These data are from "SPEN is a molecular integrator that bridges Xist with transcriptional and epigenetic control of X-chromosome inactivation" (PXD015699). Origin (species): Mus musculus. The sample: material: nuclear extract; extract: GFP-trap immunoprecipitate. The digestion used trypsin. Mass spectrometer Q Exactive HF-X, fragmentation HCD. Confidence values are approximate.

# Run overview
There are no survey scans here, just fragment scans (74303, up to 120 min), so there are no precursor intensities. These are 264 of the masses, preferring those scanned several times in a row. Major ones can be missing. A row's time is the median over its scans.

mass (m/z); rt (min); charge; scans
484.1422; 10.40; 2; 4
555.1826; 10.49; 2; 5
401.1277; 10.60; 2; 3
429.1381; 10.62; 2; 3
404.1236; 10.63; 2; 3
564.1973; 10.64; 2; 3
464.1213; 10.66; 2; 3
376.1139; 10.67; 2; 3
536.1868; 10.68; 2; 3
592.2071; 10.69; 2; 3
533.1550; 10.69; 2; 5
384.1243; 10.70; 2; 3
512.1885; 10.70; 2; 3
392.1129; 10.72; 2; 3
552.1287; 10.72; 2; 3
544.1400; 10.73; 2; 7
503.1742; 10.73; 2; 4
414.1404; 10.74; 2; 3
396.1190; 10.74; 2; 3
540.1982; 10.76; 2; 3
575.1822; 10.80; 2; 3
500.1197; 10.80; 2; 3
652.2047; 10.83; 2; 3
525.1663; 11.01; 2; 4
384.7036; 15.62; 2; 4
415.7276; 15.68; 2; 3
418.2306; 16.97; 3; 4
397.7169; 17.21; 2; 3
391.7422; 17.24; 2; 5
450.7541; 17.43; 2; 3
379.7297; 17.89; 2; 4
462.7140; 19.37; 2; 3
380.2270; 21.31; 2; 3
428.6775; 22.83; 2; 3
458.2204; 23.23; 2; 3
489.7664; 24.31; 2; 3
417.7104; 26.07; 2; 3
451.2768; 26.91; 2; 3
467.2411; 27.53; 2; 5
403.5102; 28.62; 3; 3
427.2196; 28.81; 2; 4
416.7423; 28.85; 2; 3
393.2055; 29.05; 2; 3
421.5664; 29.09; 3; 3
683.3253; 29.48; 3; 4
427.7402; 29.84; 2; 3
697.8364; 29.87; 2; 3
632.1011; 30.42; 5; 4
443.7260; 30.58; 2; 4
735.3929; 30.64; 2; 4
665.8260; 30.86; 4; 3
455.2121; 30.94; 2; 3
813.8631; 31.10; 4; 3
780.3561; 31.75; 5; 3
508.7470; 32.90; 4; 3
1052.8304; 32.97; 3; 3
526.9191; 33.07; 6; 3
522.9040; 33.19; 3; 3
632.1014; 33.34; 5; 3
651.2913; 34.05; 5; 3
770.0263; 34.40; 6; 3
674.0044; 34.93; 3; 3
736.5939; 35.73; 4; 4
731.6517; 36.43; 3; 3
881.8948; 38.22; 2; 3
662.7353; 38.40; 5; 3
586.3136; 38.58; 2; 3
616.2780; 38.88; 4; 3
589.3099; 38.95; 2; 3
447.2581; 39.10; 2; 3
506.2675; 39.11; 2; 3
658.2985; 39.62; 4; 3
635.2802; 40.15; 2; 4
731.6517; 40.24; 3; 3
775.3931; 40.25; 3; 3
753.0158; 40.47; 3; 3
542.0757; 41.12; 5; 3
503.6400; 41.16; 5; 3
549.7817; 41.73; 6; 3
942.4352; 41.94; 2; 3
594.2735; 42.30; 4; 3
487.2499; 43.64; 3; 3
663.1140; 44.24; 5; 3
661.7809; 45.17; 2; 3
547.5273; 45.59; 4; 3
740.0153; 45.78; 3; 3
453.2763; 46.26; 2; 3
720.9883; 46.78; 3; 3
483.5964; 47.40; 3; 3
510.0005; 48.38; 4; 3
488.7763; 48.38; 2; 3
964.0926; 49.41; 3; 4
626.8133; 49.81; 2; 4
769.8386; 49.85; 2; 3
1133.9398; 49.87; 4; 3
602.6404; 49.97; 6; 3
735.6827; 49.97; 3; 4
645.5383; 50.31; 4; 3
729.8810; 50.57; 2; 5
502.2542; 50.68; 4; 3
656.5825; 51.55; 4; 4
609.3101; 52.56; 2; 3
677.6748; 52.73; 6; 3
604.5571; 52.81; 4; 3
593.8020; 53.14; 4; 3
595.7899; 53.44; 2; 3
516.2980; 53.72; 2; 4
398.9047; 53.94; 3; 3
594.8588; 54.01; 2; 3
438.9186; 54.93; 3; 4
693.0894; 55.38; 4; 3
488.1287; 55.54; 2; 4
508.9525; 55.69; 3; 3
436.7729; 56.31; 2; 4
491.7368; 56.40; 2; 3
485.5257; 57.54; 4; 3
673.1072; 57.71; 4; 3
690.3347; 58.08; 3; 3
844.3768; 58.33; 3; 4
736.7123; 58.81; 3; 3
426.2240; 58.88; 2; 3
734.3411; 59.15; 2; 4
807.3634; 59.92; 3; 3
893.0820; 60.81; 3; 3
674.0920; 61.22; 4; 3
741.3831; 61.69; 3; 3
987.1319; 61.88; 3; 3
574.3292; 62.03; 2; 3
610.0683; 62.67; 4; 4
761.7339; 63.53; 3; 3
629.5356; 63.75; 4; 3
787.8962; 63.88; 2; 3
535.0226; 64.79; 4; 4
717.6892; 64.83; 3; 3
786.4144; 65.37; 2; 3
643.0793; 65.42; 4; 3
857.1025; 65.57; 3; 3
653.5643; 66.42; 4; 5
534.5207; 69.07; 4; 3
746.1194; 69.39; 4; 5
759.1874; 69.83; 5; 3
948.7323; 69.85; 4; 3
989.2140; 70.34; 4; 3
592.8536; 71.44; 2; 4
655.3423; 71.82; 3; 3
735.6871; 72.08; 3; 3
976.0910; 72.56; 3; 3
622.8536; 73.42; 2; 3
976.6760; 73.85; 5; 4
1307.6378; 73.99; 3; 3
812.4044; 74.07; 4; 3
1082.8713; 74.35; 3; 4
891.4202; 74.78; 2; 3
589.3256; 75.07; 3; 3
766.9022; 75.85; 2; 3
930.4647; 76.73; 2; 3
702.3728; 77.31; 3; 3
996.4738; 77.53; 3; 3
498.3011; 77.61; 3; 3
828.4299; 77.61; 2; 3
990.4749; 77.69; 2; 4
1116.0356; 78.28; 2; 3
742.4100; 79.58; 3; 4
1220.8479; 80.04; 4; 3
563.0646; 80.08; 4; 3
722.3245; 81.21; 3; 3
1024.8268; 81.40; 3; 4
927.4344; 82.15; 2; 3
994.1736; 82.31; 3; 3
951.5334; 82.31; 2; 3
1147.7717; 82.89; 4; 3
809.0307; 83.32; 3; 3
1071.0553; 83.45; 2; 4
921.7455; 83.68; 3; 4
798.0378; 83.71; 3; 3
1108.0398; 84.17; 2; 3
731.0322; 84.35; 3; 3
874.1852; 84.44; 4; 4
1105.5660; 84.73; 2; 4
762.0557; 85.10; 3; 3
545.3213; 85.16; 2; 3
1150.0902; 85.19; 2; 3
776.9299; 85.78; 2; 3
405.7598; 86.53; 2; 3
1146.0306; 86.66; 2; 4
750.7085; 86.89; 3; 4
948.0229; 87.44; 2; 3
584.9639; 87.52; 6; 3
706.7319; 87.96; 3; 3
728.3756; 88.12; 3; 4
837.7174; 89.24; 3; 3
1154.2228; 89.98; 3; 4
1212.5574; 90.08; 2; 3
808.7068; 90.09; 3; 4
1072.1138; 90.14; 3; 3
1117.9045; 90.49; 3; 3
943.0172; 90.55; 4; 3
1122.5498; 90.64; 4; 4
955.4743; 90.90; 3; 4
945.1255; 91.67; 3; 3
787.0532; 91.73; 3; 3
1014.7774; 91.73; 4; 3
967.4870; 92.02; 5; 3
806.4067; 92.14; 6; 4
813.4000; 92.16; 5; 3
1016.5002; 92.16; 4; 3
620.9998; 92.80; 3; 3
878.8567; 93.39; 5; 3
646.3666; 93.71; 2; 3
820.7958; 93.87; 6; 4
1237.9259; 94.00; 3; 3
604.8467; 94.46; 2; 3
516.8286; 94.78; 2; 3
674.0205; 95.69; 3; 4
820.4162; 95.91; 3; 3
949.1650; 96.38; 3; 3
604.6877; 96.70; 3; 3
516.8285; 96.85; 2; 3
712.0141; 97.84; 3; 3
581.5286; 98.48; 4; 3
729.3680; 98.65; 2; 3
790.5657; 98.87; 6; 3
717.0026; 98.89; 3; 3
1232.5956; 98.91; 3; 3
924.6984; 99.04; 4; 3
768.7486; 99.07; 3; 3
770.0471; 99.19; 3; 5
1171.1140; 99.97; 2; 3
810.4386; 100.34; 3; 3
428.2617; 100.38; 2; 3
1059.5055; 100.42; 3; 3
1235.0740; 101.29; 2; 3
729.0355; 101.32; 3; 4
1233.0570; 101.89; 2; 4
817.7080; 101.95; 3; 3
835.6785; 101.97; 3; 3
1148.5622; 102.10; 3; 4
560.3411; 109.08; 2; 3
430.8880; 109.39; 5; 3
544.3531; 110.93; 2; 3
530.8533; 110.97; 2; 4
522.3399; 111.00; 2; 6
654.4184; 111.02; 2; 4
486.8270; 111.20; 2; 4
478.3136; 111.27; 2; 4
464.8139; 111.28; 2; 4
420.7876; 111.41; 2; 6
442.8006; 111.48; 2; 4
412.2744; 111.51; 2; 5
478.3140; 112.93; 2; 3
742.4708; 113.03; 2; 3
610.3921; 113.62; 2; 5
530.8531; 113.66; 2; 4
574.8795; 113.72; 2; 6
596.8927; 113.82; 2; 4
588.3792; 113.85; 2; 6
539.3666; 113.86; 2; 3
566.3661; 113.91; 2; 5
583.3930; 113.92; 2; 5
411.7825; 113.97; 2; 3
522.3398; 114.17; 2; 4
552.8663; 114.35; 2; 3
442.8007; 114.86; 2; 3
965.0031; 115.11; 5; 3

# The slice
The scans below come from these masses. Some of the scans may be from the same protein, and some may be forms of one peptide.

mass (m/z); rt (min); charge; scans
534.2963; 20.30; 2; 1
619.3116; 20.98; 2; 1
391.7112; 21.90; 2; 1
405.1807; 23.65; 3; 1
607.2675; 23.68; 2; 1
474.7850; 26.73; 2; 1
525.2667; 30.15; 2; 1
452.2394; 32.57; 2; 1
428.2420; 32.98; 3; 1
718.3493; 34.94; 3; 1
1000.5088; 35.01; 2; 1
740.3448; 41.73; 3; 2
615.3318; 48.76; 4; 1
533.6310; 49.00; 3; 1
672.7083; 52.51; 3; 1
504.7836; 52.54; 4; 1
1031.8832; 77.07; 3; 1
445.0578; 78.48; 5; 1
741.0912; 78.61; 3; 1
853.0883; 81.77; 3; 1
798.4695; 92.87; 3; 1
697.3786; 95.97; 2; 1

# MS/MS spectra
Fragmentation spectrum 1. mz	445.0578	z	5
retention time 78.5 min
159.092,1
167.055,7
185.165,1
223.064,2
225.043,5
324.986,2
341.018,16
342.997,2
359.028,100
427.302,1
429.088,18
Rank 1: VLPPLEQVWNLLHLEHKR
Chance of being right: 60%
Next best: another sequence or form 40%
Protein: Lysine-specific demethylase 6B (Kdm6b, Q5NCY0), if the peptide is right
Assigned peaks: 159.092 is Imm-W | 185.165 is a2

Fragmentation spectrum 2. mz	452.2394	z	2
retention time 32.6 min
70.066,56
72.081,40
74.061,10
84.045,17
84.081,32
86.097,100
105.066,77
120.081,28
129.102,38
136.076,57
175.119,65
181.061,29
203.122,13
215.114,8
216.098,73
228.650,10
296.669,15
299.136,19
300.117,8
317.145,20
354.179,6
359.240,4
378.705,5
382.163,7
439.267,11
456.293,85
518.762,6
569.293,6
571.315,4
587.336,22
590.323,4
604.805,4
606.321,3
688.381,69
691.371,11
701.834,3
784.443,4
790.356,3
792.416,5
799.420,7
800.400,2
Rank 1: SQTMPALR
Chance of being right: 99%
Protein: Dedicator of cytokinesis protein 11 (Dock11, A2AF47)
Assigned peaks: 70.066 is Imm-P | 74.061 is Imm-T | 84.045 is Imm-Q-NH3 | 86.097 is Imm-L/I | 175.119 is y1 | 216.098 is b2 | 228.650 is y4++ | 299.136 is b3-H2O | 300.117 is b3-NH3 | 317.145 is b3 | 359.240 is y3 | 439.267 is y4-NH3 | 456.293 is y4 | 587.336 is y5 | 688.381 is y6 | 799.420 is y7-NH3

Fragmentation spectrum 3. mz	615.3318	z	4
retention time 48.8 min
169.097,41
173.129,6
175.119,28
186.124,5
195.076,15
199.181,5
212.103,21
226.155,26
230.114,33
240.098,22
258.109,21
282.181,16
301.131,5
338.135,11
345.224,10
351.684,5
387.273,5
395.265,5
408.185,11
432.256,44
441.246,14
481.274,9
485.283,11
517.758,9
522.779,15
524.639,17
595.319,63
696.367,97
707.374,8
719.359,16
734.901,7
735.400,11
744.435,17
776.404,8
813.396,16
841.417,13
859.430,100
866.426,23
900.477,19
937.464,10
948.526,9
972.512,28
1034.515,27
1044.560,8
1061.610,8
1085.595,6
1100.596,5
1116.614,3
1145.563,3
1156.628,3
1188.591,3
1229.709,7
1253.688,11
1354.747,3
Rank 1: QEPAPKPNNKTPAILYTYSGLR
Chance of being right: 99%
Protein: Cleavage and polyadenylation specificity factor subunit 7 (Cpsf7, Q8BTV2)
Assigned peaks: 169.097 is internal PA | 175.119 is y1 | 212.103 is internal PN | 226.155 is internal PK | 230.114 is a2 | 240.098 is b2-H2O | 258.109 is b2 | 282.181 is internal PAI | 338.135 is b3-NH3 | 345.224 is y3 | 395.265 is internal PAIL | 408.185 is b4-H2O | 432.256 is y4 | 441.246 is internal NKTP | 595.319 is y5 | 696.367 is y6 | 734.901 is b14-H2O++ | 735.400 is b14-H2O++ iso1 | 841.417 is y7-H2O | 859.430 is y7 | 972.512 is y8 | 1085.595 is y9 | 1156.628 is y10 | 1188.591 is b11-NH3 | 1253.688 is y11 | 1354.747 is y12

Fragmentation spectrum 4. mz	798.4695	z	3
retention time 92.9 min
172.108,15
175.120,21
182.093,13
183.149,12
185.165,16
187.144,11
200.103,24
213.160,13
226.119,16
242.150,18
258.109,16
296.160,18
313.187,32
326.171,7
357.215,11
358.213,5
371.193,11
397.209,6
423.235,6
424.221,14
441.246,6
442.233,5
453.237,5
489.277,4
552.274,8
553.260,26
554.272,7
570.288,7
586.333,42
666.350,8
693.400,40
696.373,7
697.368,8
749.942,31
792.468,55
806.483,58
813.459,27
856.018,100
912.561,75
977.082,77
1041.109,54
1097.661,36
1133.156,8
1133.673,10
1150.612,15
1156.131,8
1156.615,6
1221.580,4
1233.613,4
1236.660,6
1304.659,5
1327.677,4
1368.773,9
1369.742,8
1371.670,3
Rank 1: QALQEIVILPSLRPELFTGLR
Chance of being right: 99%
Protein: Spastin (Spast, Q9QYY8)
Assigned peaks: 172.108 is a2 | 175.120 is y1 | 182.093 is b2-H2O | 185.165 is internal IV-CO | 200.103 is b2 | 213.160 is internal IV | 242.150 is internal LQ | 258.109 is internal QE | 296.160 is b3-NH3 | 313.187 is b3 | 371.193 is internal LQE | 423.235 is b4-H2O | 424.221 is b4-NH3 | 441.246 is b4 | 442.233 is internal ALQE | 552.274 is b5-H2O | 553.260 is b5-NH3 | 570.288 is b5 | 666.350 is b6-NH3 | 693.400 is y12++ | 749.942 is y13++ | 792.468 is p-H2O+++ | 806.483 is y14++ | 856.018 is y15++ | 912.561 is y16++ | 977.082 is y17++ | 1041.109 is y18++ | 1097.661 is y19++ | 1368.773 is y12-NH3

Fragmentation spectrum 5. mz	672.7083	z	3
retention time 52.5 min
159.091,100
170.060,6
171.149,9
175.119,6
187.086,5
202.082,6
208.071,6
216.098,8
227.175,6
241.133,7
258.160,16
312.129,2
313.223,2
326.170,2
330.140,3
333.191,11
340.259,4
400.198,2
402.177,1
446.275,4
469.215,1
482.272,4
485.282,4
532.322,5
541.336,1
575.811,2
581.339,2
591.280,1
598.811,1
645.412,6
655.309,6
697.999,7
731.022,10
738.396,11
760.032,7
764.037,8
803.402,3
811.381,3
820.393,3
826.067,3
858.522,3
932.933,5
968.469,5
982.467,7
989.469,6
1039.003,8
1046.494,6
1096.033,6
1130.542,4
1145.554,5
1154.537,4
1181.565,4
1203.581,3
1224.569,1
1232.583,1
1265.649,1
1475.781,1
Rank 1: AKLVEPLDYENVITQRK
Chance of being right: 90%
Protein: Dedicator of cytokinesis protein 11 (Dock11, A2AF47)
Assigned peaks: 313.223 is b3 | 485.282 is y8-H2O++ | 532.322 is y4 | 541.336 is b5 | 575.811 is y9++ | 645.412 is y5 | 738.396 is y12++ | 858.522 is y7 | 1265.649 is y10 | 1475.781 is y12

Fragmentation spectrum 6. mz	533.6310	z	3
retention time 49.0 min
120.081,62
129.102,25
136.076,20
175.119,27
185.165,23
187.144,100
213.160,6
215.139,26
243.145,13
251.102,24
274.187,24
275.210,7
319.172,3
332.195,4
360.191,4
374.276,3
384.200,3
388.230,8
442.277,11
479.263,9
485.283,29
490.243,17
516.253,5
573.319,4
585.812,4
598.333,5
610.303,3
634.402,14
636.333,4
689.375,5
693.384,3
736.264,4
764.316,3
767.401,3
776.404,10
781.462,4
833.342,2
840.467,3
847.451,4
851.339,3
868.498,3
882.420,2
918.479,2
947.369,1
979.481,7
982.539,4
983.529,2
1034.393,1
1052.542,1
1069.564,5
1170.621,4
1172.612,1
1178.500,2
Rank 1: TILTTSNSFPYVKK
Chance of being right: 99%
Protein: Dedicator of cytokinesis protein 11 (Dock11, A2AF47)
Assigned peaks: 120.081 is Imm-F | 129.102 is y1-H2O | 136.076 is Imm-Y | 187.144 is a2 | 215.139 is b2 | 275.210 is y2 | 360.191 is internal PYV | 374.276 is y3 | 585.812 is y10++ | 634.402 is y5 | 636.333 is y11++ | 781.462 is y6 | 868.498 is y7 | 982.539 is y8 | 1052.542 is y9-NH3 | 1069.564 is y9 | 1170.621 is y10
Probably mixed in: DYQTLPDGHMPAVR (3+), giving 175.119 is y1 | 274.187 is y2 | 442.277 is y4 | 573.319 is y5 | 767.401 is y7 | 979.481 is y9

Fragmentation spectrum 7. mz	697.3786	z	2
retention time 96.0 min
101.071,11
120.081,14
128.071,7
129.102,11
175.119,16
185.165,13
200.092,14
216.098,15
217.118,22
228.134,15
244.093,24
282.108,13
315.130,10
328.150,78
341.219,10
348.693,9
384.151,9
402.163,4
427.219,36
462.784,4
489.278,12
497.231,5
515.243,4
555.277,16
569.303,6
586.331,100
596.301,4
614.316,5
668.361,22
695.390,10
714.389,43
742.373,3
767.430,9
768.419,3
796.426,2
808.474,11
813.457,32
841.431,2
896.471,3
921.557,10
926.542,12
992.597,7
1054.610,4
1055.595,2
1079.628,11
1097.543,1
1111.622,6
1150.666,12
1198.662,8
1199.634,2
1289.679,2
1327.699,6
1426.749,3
Rank 1: NEASALLYLLMR
Chance of being right: 99%
Protein: Dedicator of cytokinesis protein 11 (Dock11, A2AF47)
Assigned peaks: 175.119 is y1 | 216.098 is a2 | 244.093 is b2 | 315.130 is b3 | 384.151 is b4-H2O | 402.163 is b4 | 695.390 is y5 | 808.474 is y6 | 921.557 is y7 | 992.597 is y8 | 1079.628 is y9 | 1150.666 is y10

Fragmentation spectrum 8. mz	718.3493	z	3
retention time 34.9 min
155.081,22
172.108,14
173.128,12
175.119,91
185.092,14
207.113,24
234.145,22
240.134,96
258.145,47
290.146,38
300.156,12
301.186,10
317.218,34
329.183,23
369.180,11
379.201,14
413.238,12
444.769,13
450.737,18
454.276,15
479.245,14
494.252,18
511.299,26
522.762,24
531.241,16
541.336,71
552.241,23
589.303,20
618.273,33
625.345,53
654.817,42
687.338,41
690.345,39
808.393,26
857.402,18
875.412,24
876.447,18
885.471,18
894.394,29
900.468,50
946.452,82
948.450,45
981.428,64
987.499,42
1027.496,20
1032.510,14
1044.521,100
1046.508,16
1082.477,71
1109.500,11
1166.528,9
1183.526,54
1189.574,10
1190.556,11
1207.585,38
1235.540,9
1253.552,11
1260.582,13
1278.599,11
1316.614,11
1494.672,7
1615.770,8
Rank 1: GSLASDKDTAYGSFQNGHGIK
Chance of being right: 99%
Protein: Dedicator of cytokinesis protein 11 (Dock11, A2AF47)
Assigned peaks: 240.134 is b3-H2O | 258.145 is b3 | 301.186 is a4 | 317.218 is y3 | 329.183 is b4 | 450.737 is y8++ | 454.276 is y4 | 494.252 is y9++ | 511.299 is y5 | 522.762 is y10++ | 531.241 is b6 | 618.273 is b13-H2O++ | 625.345 is y6 | 690.345 is y13++ | 857.402 is b9-H2O | 875.412 is b9 | 900.468 is y8 | 946.452 is b10 | 948.450 is y18++ | 987.499 is y9 | 1027.496 is y10-NH3 | 1044.521 is y10 | 1109.500 is b11 | 1166.528 is b12 | 1189.574 is y11-H2O | 1190.556 is y11-NH3 | 1207.585 is y11 | 1235.540 is b13-H2O | 1253.552 is b13 | 1278.599 is y12 | 1494.672 is y14

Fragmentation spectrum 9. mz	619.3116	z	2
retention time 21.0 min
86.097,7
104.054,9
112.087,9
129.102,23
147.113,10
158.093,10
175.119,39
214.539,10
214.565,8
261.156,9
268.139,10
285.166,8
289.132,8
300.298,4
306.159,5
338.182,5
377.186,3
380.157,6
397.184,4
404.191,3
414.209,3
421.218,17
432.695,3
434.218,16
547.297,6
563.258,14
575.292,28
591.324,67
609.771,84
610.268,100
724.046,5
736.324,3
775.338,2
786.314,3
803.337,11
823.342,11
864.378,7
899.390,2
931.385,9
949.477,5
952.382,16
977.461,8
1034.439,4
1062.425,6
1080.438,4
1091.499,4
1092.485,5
Rank 1: YGRETEQLNK
Chance of being right: 90%
Protein: Dedicator of cytokinesis protein 11 (Dock11, A2AF47)
Assigned peaks: 86.097 is Imm-L/I | 112.087 is Imm-R-NH3 | 129.102 is y1-H2O | 147.113 is y1 | 261.156 is y2 | 377.186 is b3 | 432.695 is b7++ | 736.324 is b6 | 864.378 is b7 | 977.461 is b8 | 1091.499 is b9
Probably mixed in: QREMEEQMR (2+), giving 175.119 is y1 | 285.166 is b2 | 306.159 is y2 | 414.209 is b3 | 434.218 is y3 | 563.258 is y4 | 803.337 is b6 | 823.342 is y6 | 931.385 is b7 | 952.382 is y7 | 1062.425 is b8

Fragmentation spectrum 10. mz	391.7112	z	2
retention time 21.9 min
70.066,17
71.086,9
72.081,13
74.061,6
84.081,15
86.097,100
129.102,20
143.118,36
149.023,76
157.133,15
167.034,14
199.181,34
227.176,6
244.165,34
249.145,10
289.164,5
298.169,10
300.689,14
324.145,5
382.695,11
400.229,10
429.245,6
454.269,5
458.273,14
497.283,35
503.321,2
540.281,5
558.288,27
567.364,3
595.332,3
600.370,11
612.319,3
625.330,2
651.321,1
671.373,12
Rank 1: AVDPPGAR
Chance of being right: 90%
Protein: Lysine-specific demethylase 6B (Kdm6b, Q5NCY0)
Assigned peaks: 70.066 is Imm-P | 72.081 is Imm-V | 143.118 is a2 | 249.145 is y5++ | 400.229 is y4 | 497.283 is y5 | 612.319 is y6

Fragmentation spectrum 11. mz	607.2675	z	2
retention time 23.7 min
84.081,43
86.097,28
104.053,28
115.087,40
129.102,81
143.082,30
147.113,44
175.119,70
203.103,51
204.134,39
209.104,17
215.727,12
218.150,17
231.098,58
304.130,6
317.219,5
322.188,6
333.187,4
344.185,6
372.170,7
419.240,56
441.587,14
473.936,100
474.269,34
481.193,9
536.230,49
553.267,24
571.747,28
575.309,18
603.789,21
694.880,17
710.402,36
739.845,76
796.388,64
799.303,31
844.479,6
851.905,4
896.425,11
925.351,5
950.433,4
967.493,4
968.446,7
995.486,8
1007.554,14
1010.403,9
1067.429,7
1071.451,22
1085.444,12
Rank 1: AACGKGGM(+15.99)CPFR
Chance of being right: 99%
Protein: Cleavage and polyadenylation specificity factor subunit 4 (Cpsf4, Q8BQZ5)
Assigned peaks: 84.081 is Imm-K-NH3 | 104.053 is Imm-M | 115.087 is a2 | 143.082 is b2 | 175.119 is y1 | 322.188 is y2 | 419.240 is y3 | 536.230 is y10++ | 571.747 is y11++ | 968.446 is y9 | 1071.451 is y10

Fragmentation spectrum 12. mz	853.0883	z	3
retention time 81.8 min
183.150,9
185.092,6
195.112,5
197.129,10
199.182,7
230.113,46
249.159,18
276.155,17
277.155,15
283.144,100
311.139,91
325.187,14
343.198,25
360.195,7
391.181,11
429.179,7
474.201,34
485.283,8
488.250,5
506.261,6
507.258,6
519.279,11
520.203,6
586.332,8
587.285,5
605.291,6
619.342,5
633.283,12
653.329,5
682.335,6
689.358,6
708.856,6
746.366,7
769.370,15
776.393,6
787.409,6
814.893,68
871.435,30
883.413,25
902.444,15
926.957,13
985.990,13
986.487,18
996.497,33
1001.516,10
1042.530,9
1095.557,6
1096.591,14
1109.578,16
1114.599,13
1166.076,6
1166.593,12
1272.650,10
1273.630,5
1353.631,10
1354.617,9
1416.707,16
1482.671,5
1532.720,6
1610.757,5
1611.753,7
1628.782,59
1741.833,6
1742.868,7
Rank 1: YFYLTQLPDGSYILNSYKDEK
Chance of being right: 99%
Protein: Dedicator of cytokinesis protein 11 (Dock11, A2AF47)
Assigned peaks: 230.113 is internal TQ | 249.159 is internal YL-CO | 276.155 is y2 | 277.155 is internal YL | 283.144 is a2 | 311.139 is b2 | 325.187 is internal LTQ-H2O | 343.198 is internal LTQ | 391.181 is y3 | 474.201 is b3 | 506.261 is internal YLTQ | 519.279 is y4 | 520.203 is internal PDGSY | 587.285 is b4 | 633.283 is internal PDGSYI | 682.335 is y5 | 708.856 is y12++ | 769.370 is y6 | 814.893 is y14++ | 871.435 is y15++ | 883.413 is y7 | 926.957 is y16-NH3++ | 985.990 is y17++ | 986.487 is y17++ iso1 | 996.497 is y8 | 1042.530 is y18++ | 1109.578 is y9 | 1272.650 is y10 | 1416.707 is y12 | 1610.757 is y14-H2O | 1611.753 is y14-NH3 | 1628.782 is y14

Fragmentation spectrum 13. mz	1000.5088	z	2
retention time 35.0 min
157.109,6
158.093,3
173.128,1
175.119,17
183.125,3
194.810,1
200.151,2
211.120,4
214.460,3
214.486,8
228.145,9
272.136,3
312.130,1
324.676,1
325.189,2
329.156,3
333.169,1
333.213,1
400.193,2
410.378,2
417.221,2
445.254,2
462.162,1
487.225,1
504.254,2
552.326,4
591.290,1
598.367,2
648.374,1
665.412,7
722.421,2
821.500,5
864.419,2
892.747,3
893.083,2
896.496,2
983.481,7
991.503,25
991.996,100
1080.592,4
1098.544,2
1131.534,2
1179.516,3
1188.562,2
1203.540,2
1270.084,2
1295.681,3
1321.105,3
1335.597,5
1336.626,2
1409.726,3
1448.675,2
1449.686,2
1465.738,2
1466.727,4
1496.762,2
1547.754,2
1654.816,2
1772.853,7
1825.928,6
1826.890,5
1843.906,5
Rank 1: RAPQVIGVMQSQNSSAGNR
Chance of being right: 99%
Protein: Cleavage and polyadenylation specificity factor subunit 4 (Cpsf4, Q8BQZ5)
Assigned peaks: 157.109 is y1-H2O | 158.093 is y1-NH3 | 175.119 is y1 | 200.151 is a2 | 211.120 is b2-NH3 | 228.145 is b2 | 272.136 is y2-NH3 | 325.189 is internal PQV | 329.156 is y3-NH3 | 400.193 is y4-NH3 | 417.221 is y4 | 487.225 is y5-NH3 | 504.254 is y5 | 552.326 is b5 | 591.290 is y6 | 648.374 is b6-NH3 | 665.412 is b6 | 722.421 is b7 | 821.500 is b8 | 991.503 is p-H2O++ | 991.996 is p-NH3++ | 1080.592 is b10 | 1179.516 is y11 | 1295.681 is b12 | 1335.597 is y13 | 1409.726 is b13 | 1448.675 is y14 | 1449.686 is y14 iso1 | 1496.762 is b14 | 1547.754 is y15 | 1654.816 is b16 | 1772.853 is y17 | 1825.928 is b18 | 1826.890 is y18-NH3 | 1843.906 is y18

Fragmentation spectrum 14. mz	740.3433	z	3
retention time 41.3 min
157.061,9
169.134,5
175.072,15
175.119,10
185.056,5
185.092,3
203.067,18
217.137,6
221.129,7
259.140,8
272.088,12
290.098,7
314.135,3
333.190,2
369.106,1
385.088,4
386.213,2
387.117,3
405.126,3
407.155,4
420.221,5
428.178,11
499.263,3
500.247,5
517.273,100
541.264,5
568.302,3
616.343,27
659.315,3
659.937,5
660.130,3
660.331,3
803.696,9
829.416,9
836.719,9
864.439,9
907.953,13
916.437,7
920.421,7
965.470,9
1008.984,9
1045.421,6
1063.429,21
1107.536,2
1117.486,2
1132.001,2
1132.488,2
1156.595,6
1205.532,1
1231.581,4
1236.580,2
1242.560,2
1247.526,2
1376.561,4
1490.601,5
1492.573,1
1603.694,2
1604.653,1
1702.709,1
Rank 1: DSSDSADGRATPSENLVPSSAR
Chance of being right: 99%
Protein: Cleavage and polyadenylation specificity factor subunit 7 (Cpsf7, Q8BTV2)
Assigned peaks: 175.072 is a2 | 175.119 is y1 | 185.056 is b2-H2O | 185.092 is internal PS | 203.067 is b2 | 259.140 is y5++ | 272.088 is b3-H2O | 290.098 is b3 | 314.135 is internal PSE | 333.190 is y3 | 386.213 is internal GRAT | 387.117 is b4-H2O | 405.126 is b4 | 420.221 is y4 | 428.178 is internal PSEN | 499.263 is y5-H2O | 500.247 is y5-NH3 | 517.273 is y5 | 541.264 is internal PSENL | 616.343 is y6 | 864.439 is y17++ | 907.953 is y18++ | 965.470 is y19++ | 1008.984 is y20++ | 1045.421 is b11-H2O | 1063.429 is b11 | 1156.595 is y11 | 1247.526 is b13 | 1376.561 is b14 | 1490.601 is b15 | 1603.694 is b16

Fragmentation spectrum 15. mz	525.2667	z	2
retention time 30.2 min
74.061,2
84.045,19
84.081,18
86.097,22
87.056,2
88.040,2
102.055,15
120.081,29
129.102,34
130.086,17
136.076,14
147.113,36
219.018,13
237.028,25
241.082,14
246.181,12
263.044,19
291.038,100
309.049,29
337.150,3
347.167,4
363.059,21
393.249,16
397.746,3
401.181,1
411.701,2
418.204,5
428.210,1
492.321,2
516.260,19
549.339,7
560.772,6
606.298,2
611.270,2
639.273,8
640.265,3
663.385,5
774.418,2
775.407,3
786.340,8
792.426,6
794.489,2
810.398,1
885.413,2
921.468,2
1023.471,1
Rank 1: QEENGVFVK
Chance of being right: 99%
Protein: tRNA (guanine(27)-N(2))-dimethyltransferase (Trmt1l, A2RSY6)
Assigned peaks: 84.045 is Imm-E-H2O | 84.081 is Imm-K-NH3 | 87.056 is Imm-N | 102.055 is Imm-E | 120.081 is Imm-F | 129.102 is y1-H2O | 130.086 is y1-NH3 | 147.113 is y1 | 241.082 is b2-NH3 | 246.181 is y2 | 393.249 is y3 | 492.321 is y4 | 516.260 is p-H2O++ | 549.339 is y5 | 639.273 is b6-H2O | 663.385 is y6 | 774.418 is y7-H2O | 786.340 is b7-H2O | 792.426 is y7 | 885.413 is b8-H2O | 921.468 is y8

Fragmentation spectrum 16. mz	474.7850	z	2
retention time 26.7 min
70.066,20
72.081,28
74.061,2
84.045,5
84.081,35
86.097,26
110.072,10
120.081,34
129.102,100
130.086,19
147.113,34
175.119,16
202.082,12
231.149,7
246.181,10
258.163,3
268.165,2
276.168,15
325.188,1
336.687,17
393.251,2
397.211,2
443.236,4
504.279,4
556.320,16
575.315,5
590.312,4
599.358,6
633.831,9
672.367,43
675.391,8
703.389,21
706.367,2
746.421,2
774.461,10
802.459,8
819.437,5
Rank 1: RAQSLFVK
Chance of being right: 98%
Protein: Dedicator of cytokinesis protein 11 (Dock11, A2AF47)
Assigned peaks: 72.081 is Imm-V | 84.045 is Imm-Q-NH3 | 84.081 is Imm-K-NH3 | 86.097 is Imm-L/I | 120.081 is Imm-F | 129.102 is y1-H2O | 130.086 is y1-NH3 | 147.113 is y1 | 246.181 is y2 | 393.251 is y3 | 443.236 is b4 | 556.320 is b5 | 675.391 is a6 | 703.389 is b6 | 774.461 is a7 | 802.459 is b7
Probably mixed in: KFPAVETR (2+), giving 175.119 is y1 | 276.168 is b2 | 504.279 is y4 | 575.315 is y5 | 672.367 is b6 | 819.437 is y7

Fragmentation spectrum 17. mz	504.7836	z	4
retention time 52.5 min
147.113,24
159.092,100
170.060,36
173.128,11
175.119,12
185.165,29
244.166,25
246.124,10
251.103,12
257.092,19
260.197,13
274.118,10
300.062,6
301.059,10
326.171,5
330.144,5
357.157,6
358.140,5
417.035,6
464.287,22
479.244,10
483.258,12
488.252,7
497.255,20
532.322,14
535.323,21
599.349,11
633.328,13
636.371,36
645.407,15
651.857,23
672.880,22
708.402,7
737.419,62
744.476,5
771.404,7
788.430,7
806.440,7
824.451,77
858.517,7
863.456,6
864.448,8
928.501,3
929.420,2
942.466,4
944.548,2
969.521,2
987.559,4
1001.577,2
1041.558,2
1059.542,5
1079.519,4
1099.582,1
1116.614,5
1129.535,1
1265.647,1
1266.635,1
The same neutral mass as scan 5, in a different charge state and at about the same time. The peaks in common include scan 5's y4, y5, y7 and y10.
Rank 1: AKLVEPLDYENVITQRK
Chance of being right: 90%
Protein: Dedicator of cytokinesis protein 11 (Dock11, A2AF47)
Assigned peaks: 147.113 is y1 | 532.322 is y4 | 633.328 is y10++ | 645.407 is y5 | 744.476 is y6 | 858.517 is y7 | 987.559 is y8 | 1265.647 is y10
Probably mixed in: WSTTAGFLK (2+), giving 260.197 is y2 | 274.118 is b2 | 464.287 is y4 | 535.323 is y5 | 636.371 is y6 | 737.419 is y7 | 824.451 is y8

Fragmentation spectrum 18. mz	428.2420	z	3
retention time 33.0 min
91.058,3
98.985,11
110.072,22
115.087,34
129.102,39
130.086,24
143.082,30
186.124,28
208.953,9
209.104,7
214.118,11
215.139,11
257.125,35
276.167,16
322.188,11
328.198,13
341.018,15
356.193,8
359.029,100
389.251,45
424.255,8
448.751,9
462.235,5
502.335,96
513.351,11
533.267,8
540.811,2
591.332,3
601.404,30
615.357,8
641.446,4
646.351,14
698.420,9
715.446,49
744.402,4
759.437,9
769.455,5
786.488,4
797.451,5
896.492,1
Rank 1: TTLAHIIANNSK
Chance of being right: 90%
Protein: ATPase WRNIP1 (Wrnip1, Q91XU0)
Assigned peaks: 110.072 is Imm-H | 129.102 is y1-H2O | 130.086 is y1-NH3 | 448.751 is y8++ | 462.235 is y4 | 533.267 is y5 | 540.811 is y10++ | 591.332 is y11++ | 646.351 is y6 | 759.437 is y7 | 896.492 is y8

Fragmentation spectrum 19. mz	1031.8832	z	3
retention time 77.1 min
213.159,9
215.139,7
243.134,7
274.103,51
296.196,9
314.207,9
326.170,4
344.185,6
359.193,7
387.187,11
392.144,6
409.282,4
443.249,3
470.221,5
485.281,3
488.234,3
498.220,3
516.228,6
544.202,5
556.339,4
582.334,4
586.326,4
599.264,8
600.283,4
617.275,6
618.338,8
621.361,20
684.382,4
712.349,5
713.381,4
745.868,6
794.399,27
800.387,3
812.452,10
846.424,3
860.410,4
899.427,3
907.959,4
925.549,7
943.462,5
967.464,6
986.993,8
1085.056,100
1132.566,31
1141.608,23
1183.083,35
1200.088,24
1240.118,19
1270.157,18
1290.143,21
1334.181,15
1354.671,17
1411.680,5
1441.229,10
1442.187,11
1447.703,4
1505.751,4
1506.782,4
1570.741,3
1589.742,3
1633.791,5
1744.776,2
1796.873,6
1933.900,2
Rank 1: VITLEQQLPVSANLPPGYLNVNDAESRR
Chance of being right: 90%
Protein: Dedicator of cytokinesis protein 11 (Dock11, A2AF47)
Assigned peaks: 213.159 is b2 | 296.196 is b3-H2O | 314.207 is b3 | 409.282 is b4-H2O | 556.339 is b5 | 618.338 is y5 | 684.382 is b6 | 745.868 is y13++ | 794.399 is y14++ | 812.452 is b7 | 907.959 is y16++ | 925.549 is b8 | 943.462 is y17++ | 986.993 is y18++ | 1085.056 is y20++ | 1141.608 is y21++ | 1334.181 is y24++ | 1441.229 is y26++ | 1570.741 is y14-NH3 | 1796.873 is y16-H2O

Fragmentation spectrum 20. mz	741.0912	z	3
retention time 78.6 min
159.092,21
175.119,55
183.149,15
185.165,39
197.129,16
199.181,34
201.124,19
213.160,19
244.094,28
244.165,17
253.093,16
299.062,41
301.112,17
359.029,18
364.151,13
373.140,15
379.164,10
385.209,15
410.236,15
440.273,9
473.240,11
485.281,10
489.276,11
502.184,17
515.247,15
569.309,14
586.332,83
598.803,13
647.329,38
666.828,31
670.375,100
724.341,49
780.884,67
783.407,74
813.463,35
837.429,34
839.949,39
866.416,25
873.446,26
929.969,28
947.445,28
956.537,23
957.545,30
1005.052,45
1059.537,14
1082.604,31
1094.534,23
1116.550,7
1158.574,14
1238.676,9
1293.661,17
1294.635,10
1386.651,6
Rank 1: VLPPLEQVWNLLHLEHKR
Chance of being right: 90%
Protein: Lysine-specific demethylase 6B (Kdm6b, Q5NCY0)
Assigned peaks: 159.092 is Imm-W | 175.119 is y1 | 185.165 is a2 | 213.160 is b2 | 410.236 is y6++ | 440.273 is y3 | 569.309 is y4 | 670.375 is y16+++ | 956.537 is y15++ | 1005.052 is y16++

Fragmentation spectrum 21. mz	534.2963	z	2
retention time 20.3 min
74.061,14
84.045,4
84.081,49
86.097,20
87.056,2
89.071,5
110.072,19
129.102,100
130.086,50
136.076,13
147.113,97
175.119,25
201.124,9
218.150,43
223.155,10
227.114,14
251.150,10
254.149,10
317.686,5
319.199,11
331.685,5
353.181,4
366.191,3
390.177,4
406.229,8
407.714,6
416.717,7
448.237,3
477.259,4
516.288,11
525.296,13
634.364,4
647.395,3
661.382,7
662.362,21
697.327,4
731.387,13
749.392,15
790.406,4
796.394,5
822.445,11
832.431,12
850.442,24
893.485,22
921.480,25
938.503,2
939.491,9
Rank 1: SRYIAASTAK
Chance of being right: 99%
Protein: tRNA (guanine(27)-N(2))-dimethyltransferase (Trmt1l, A2RSY6)
Assigned peaks: 74.061 is Imm-T | 84.081 is Imm-K-NH3 | 86.097 is Imm-L/I | 129.102 is y1-H2O | 130.086 is y1-NH3 | 136.076 is Imm-Y | 147.113 is y1 | 201.124 is y2-NH3 | 218.150 is y2 | 227.114 is b2-NH3 | 319.199 is y3 | 331.685 is b6++ | 366.191 is b7-H2O++ | 390.177 is b3-NH3 | 406.229 is y4 | 416.717 is b8-H2O++ | 525.296 is p-H2O++ | 634.364 is a6 | 661.382 is y7 | 662.362 is b6 | 731.387 is b7-H2O | 749.392 is b7 | 822.445 is a8 | 832.431 is b8-H2O | 850.442 is b8 | 893.485 is a9 | 921.480 is b9

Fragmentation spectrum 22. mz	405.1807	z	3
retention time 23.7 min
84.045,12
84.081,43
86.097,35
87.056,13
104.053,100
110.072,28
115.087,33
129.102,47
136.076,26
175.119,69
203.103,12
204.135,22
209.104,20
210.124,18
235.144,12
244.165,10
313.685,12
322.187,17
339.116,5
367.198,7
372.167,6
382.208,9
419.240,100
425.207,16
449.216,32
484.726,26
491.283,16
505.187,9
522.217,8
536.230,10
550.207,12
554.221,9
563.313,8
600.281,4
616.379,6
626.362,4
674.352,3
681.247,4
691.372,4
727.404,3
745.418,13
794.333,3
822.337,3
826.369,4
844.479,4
The same neutral mass as scan 11, at another charge and at about the same time. Shared peaks include that scan's y1, y2, y3 and y10++.
Rank 1: AACGKGGM(+15.99)CPFR
Chance of being right: 90%
Protein: Cleavage and polyadenylation specificity factor subunit 4 (Cpsf4, Q8BQZ5)
Assigned peaks: 84.081 is Imm-K-NH3 | 104.053 is Imm-M | 115.087 is a2 | 175.119 is y1 | 210.124 is y3++ | 322.187 is y2 | 419.240 is y3 | 484.726 is y9++ | 536.230 is y10++

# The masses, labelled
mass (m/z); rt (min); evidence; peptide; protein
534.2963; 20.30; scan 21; SRYIAASTAK; Trmt1l
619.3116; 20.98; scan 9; YGRETEQLNK; Dock11
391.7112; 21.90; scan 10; AVDPPGAR; Kdm6b
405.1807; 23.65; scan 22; AACGKGGM(+15.99)CPFR; Cpsf4
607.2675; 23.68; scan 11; AACGKGGM(+15.99)CPFR; Cpsf4
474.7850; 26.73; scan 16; RAQSLFVK; Dock11
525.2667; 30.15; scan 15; QEENGVFVK; Trmt1l
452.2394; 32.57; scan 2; SQTMPALR; Dock11
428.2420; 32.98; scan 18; TTLAHIIANNSK; Wrnip1
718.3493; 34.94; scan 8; GSLASDKDTAYGSFQNGHGIK; Dock11
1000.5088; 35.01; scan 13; RAPQVIGVMQSQNSSAGNR; Cpsf4
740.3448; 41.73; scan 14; DSSDSADGRATPSENLVPSSAR; Cpsf7
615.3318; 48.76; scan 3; QEPAPKPNNKTPAILYTYSGLR; Cpsf7
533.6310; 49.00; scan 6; TILTTSNSFPYVKK; Dock11
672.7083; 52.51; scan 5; AKLVEPLDYENVITQRK; Dock11
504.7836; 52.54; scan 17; AKLVEPLDYENVITQRK; Dock11
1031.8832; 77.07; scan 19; VITLEQQLPVSANLPPGYLNVNDAESRR; Dock11
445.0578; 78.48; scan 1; VLPPLEQVWNLLHLEHKR (uncertain); Kdm6b, if the peptide is right
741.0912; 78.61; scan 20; VLPPLEQVWNLLHLEHKR; Kdm6b
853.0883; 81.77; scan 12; YFYLTQLPDGSYILNSYKDEK; Dock11
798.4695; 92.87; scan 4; QALQEIVILPSLRPELFTGLR; Spast
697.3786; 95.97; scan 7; NEASALLYLLMR; Dock11

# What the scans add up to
- Scans 2, 5, 6, 7, 8, 9, 12, 16, 17 and 19: 9 peptides of Dedicator of cytokinesis protein 11 (Dock11, A2AF47). These scans cover residues 37-53, 95-102, 192-212, 318-327, 768-795, 1213-1233, 1350-1357, 1499-1510 and 1887-1900 of its 2073 residues.
- Scans 3 and 14: 2 peptides of Cleavage and polyadenylation specificity factor subunit 7 (Cpsf7, Q8BTV2). These scans cover residues 57-78 and 193-214 of its 471 residues.
- Scans 10 and 20: 2 peptides of Lysine-specific demethylase 6B (Kdm6b, Q5NCY0). These scans cover residues 4-11 and 169-186 of its 1641 residues. Scan 1 may belong here too.
- Scans 11, 13 and 22: 2 peptides of Cleavage and polyadenylation specificity factor subunit 4 (Cpsf4, Q8BQZ5). These scans cover residues 47-58 and 159-177 of its 211 residues.
- Scans 15 and 21: 2 peptides of tRNA (guanine(27)-N(2))-dimethyltransferase (Trmt1l, A2RSY6). These scans cover residues 211-220 and 581-589 of its 728 residues.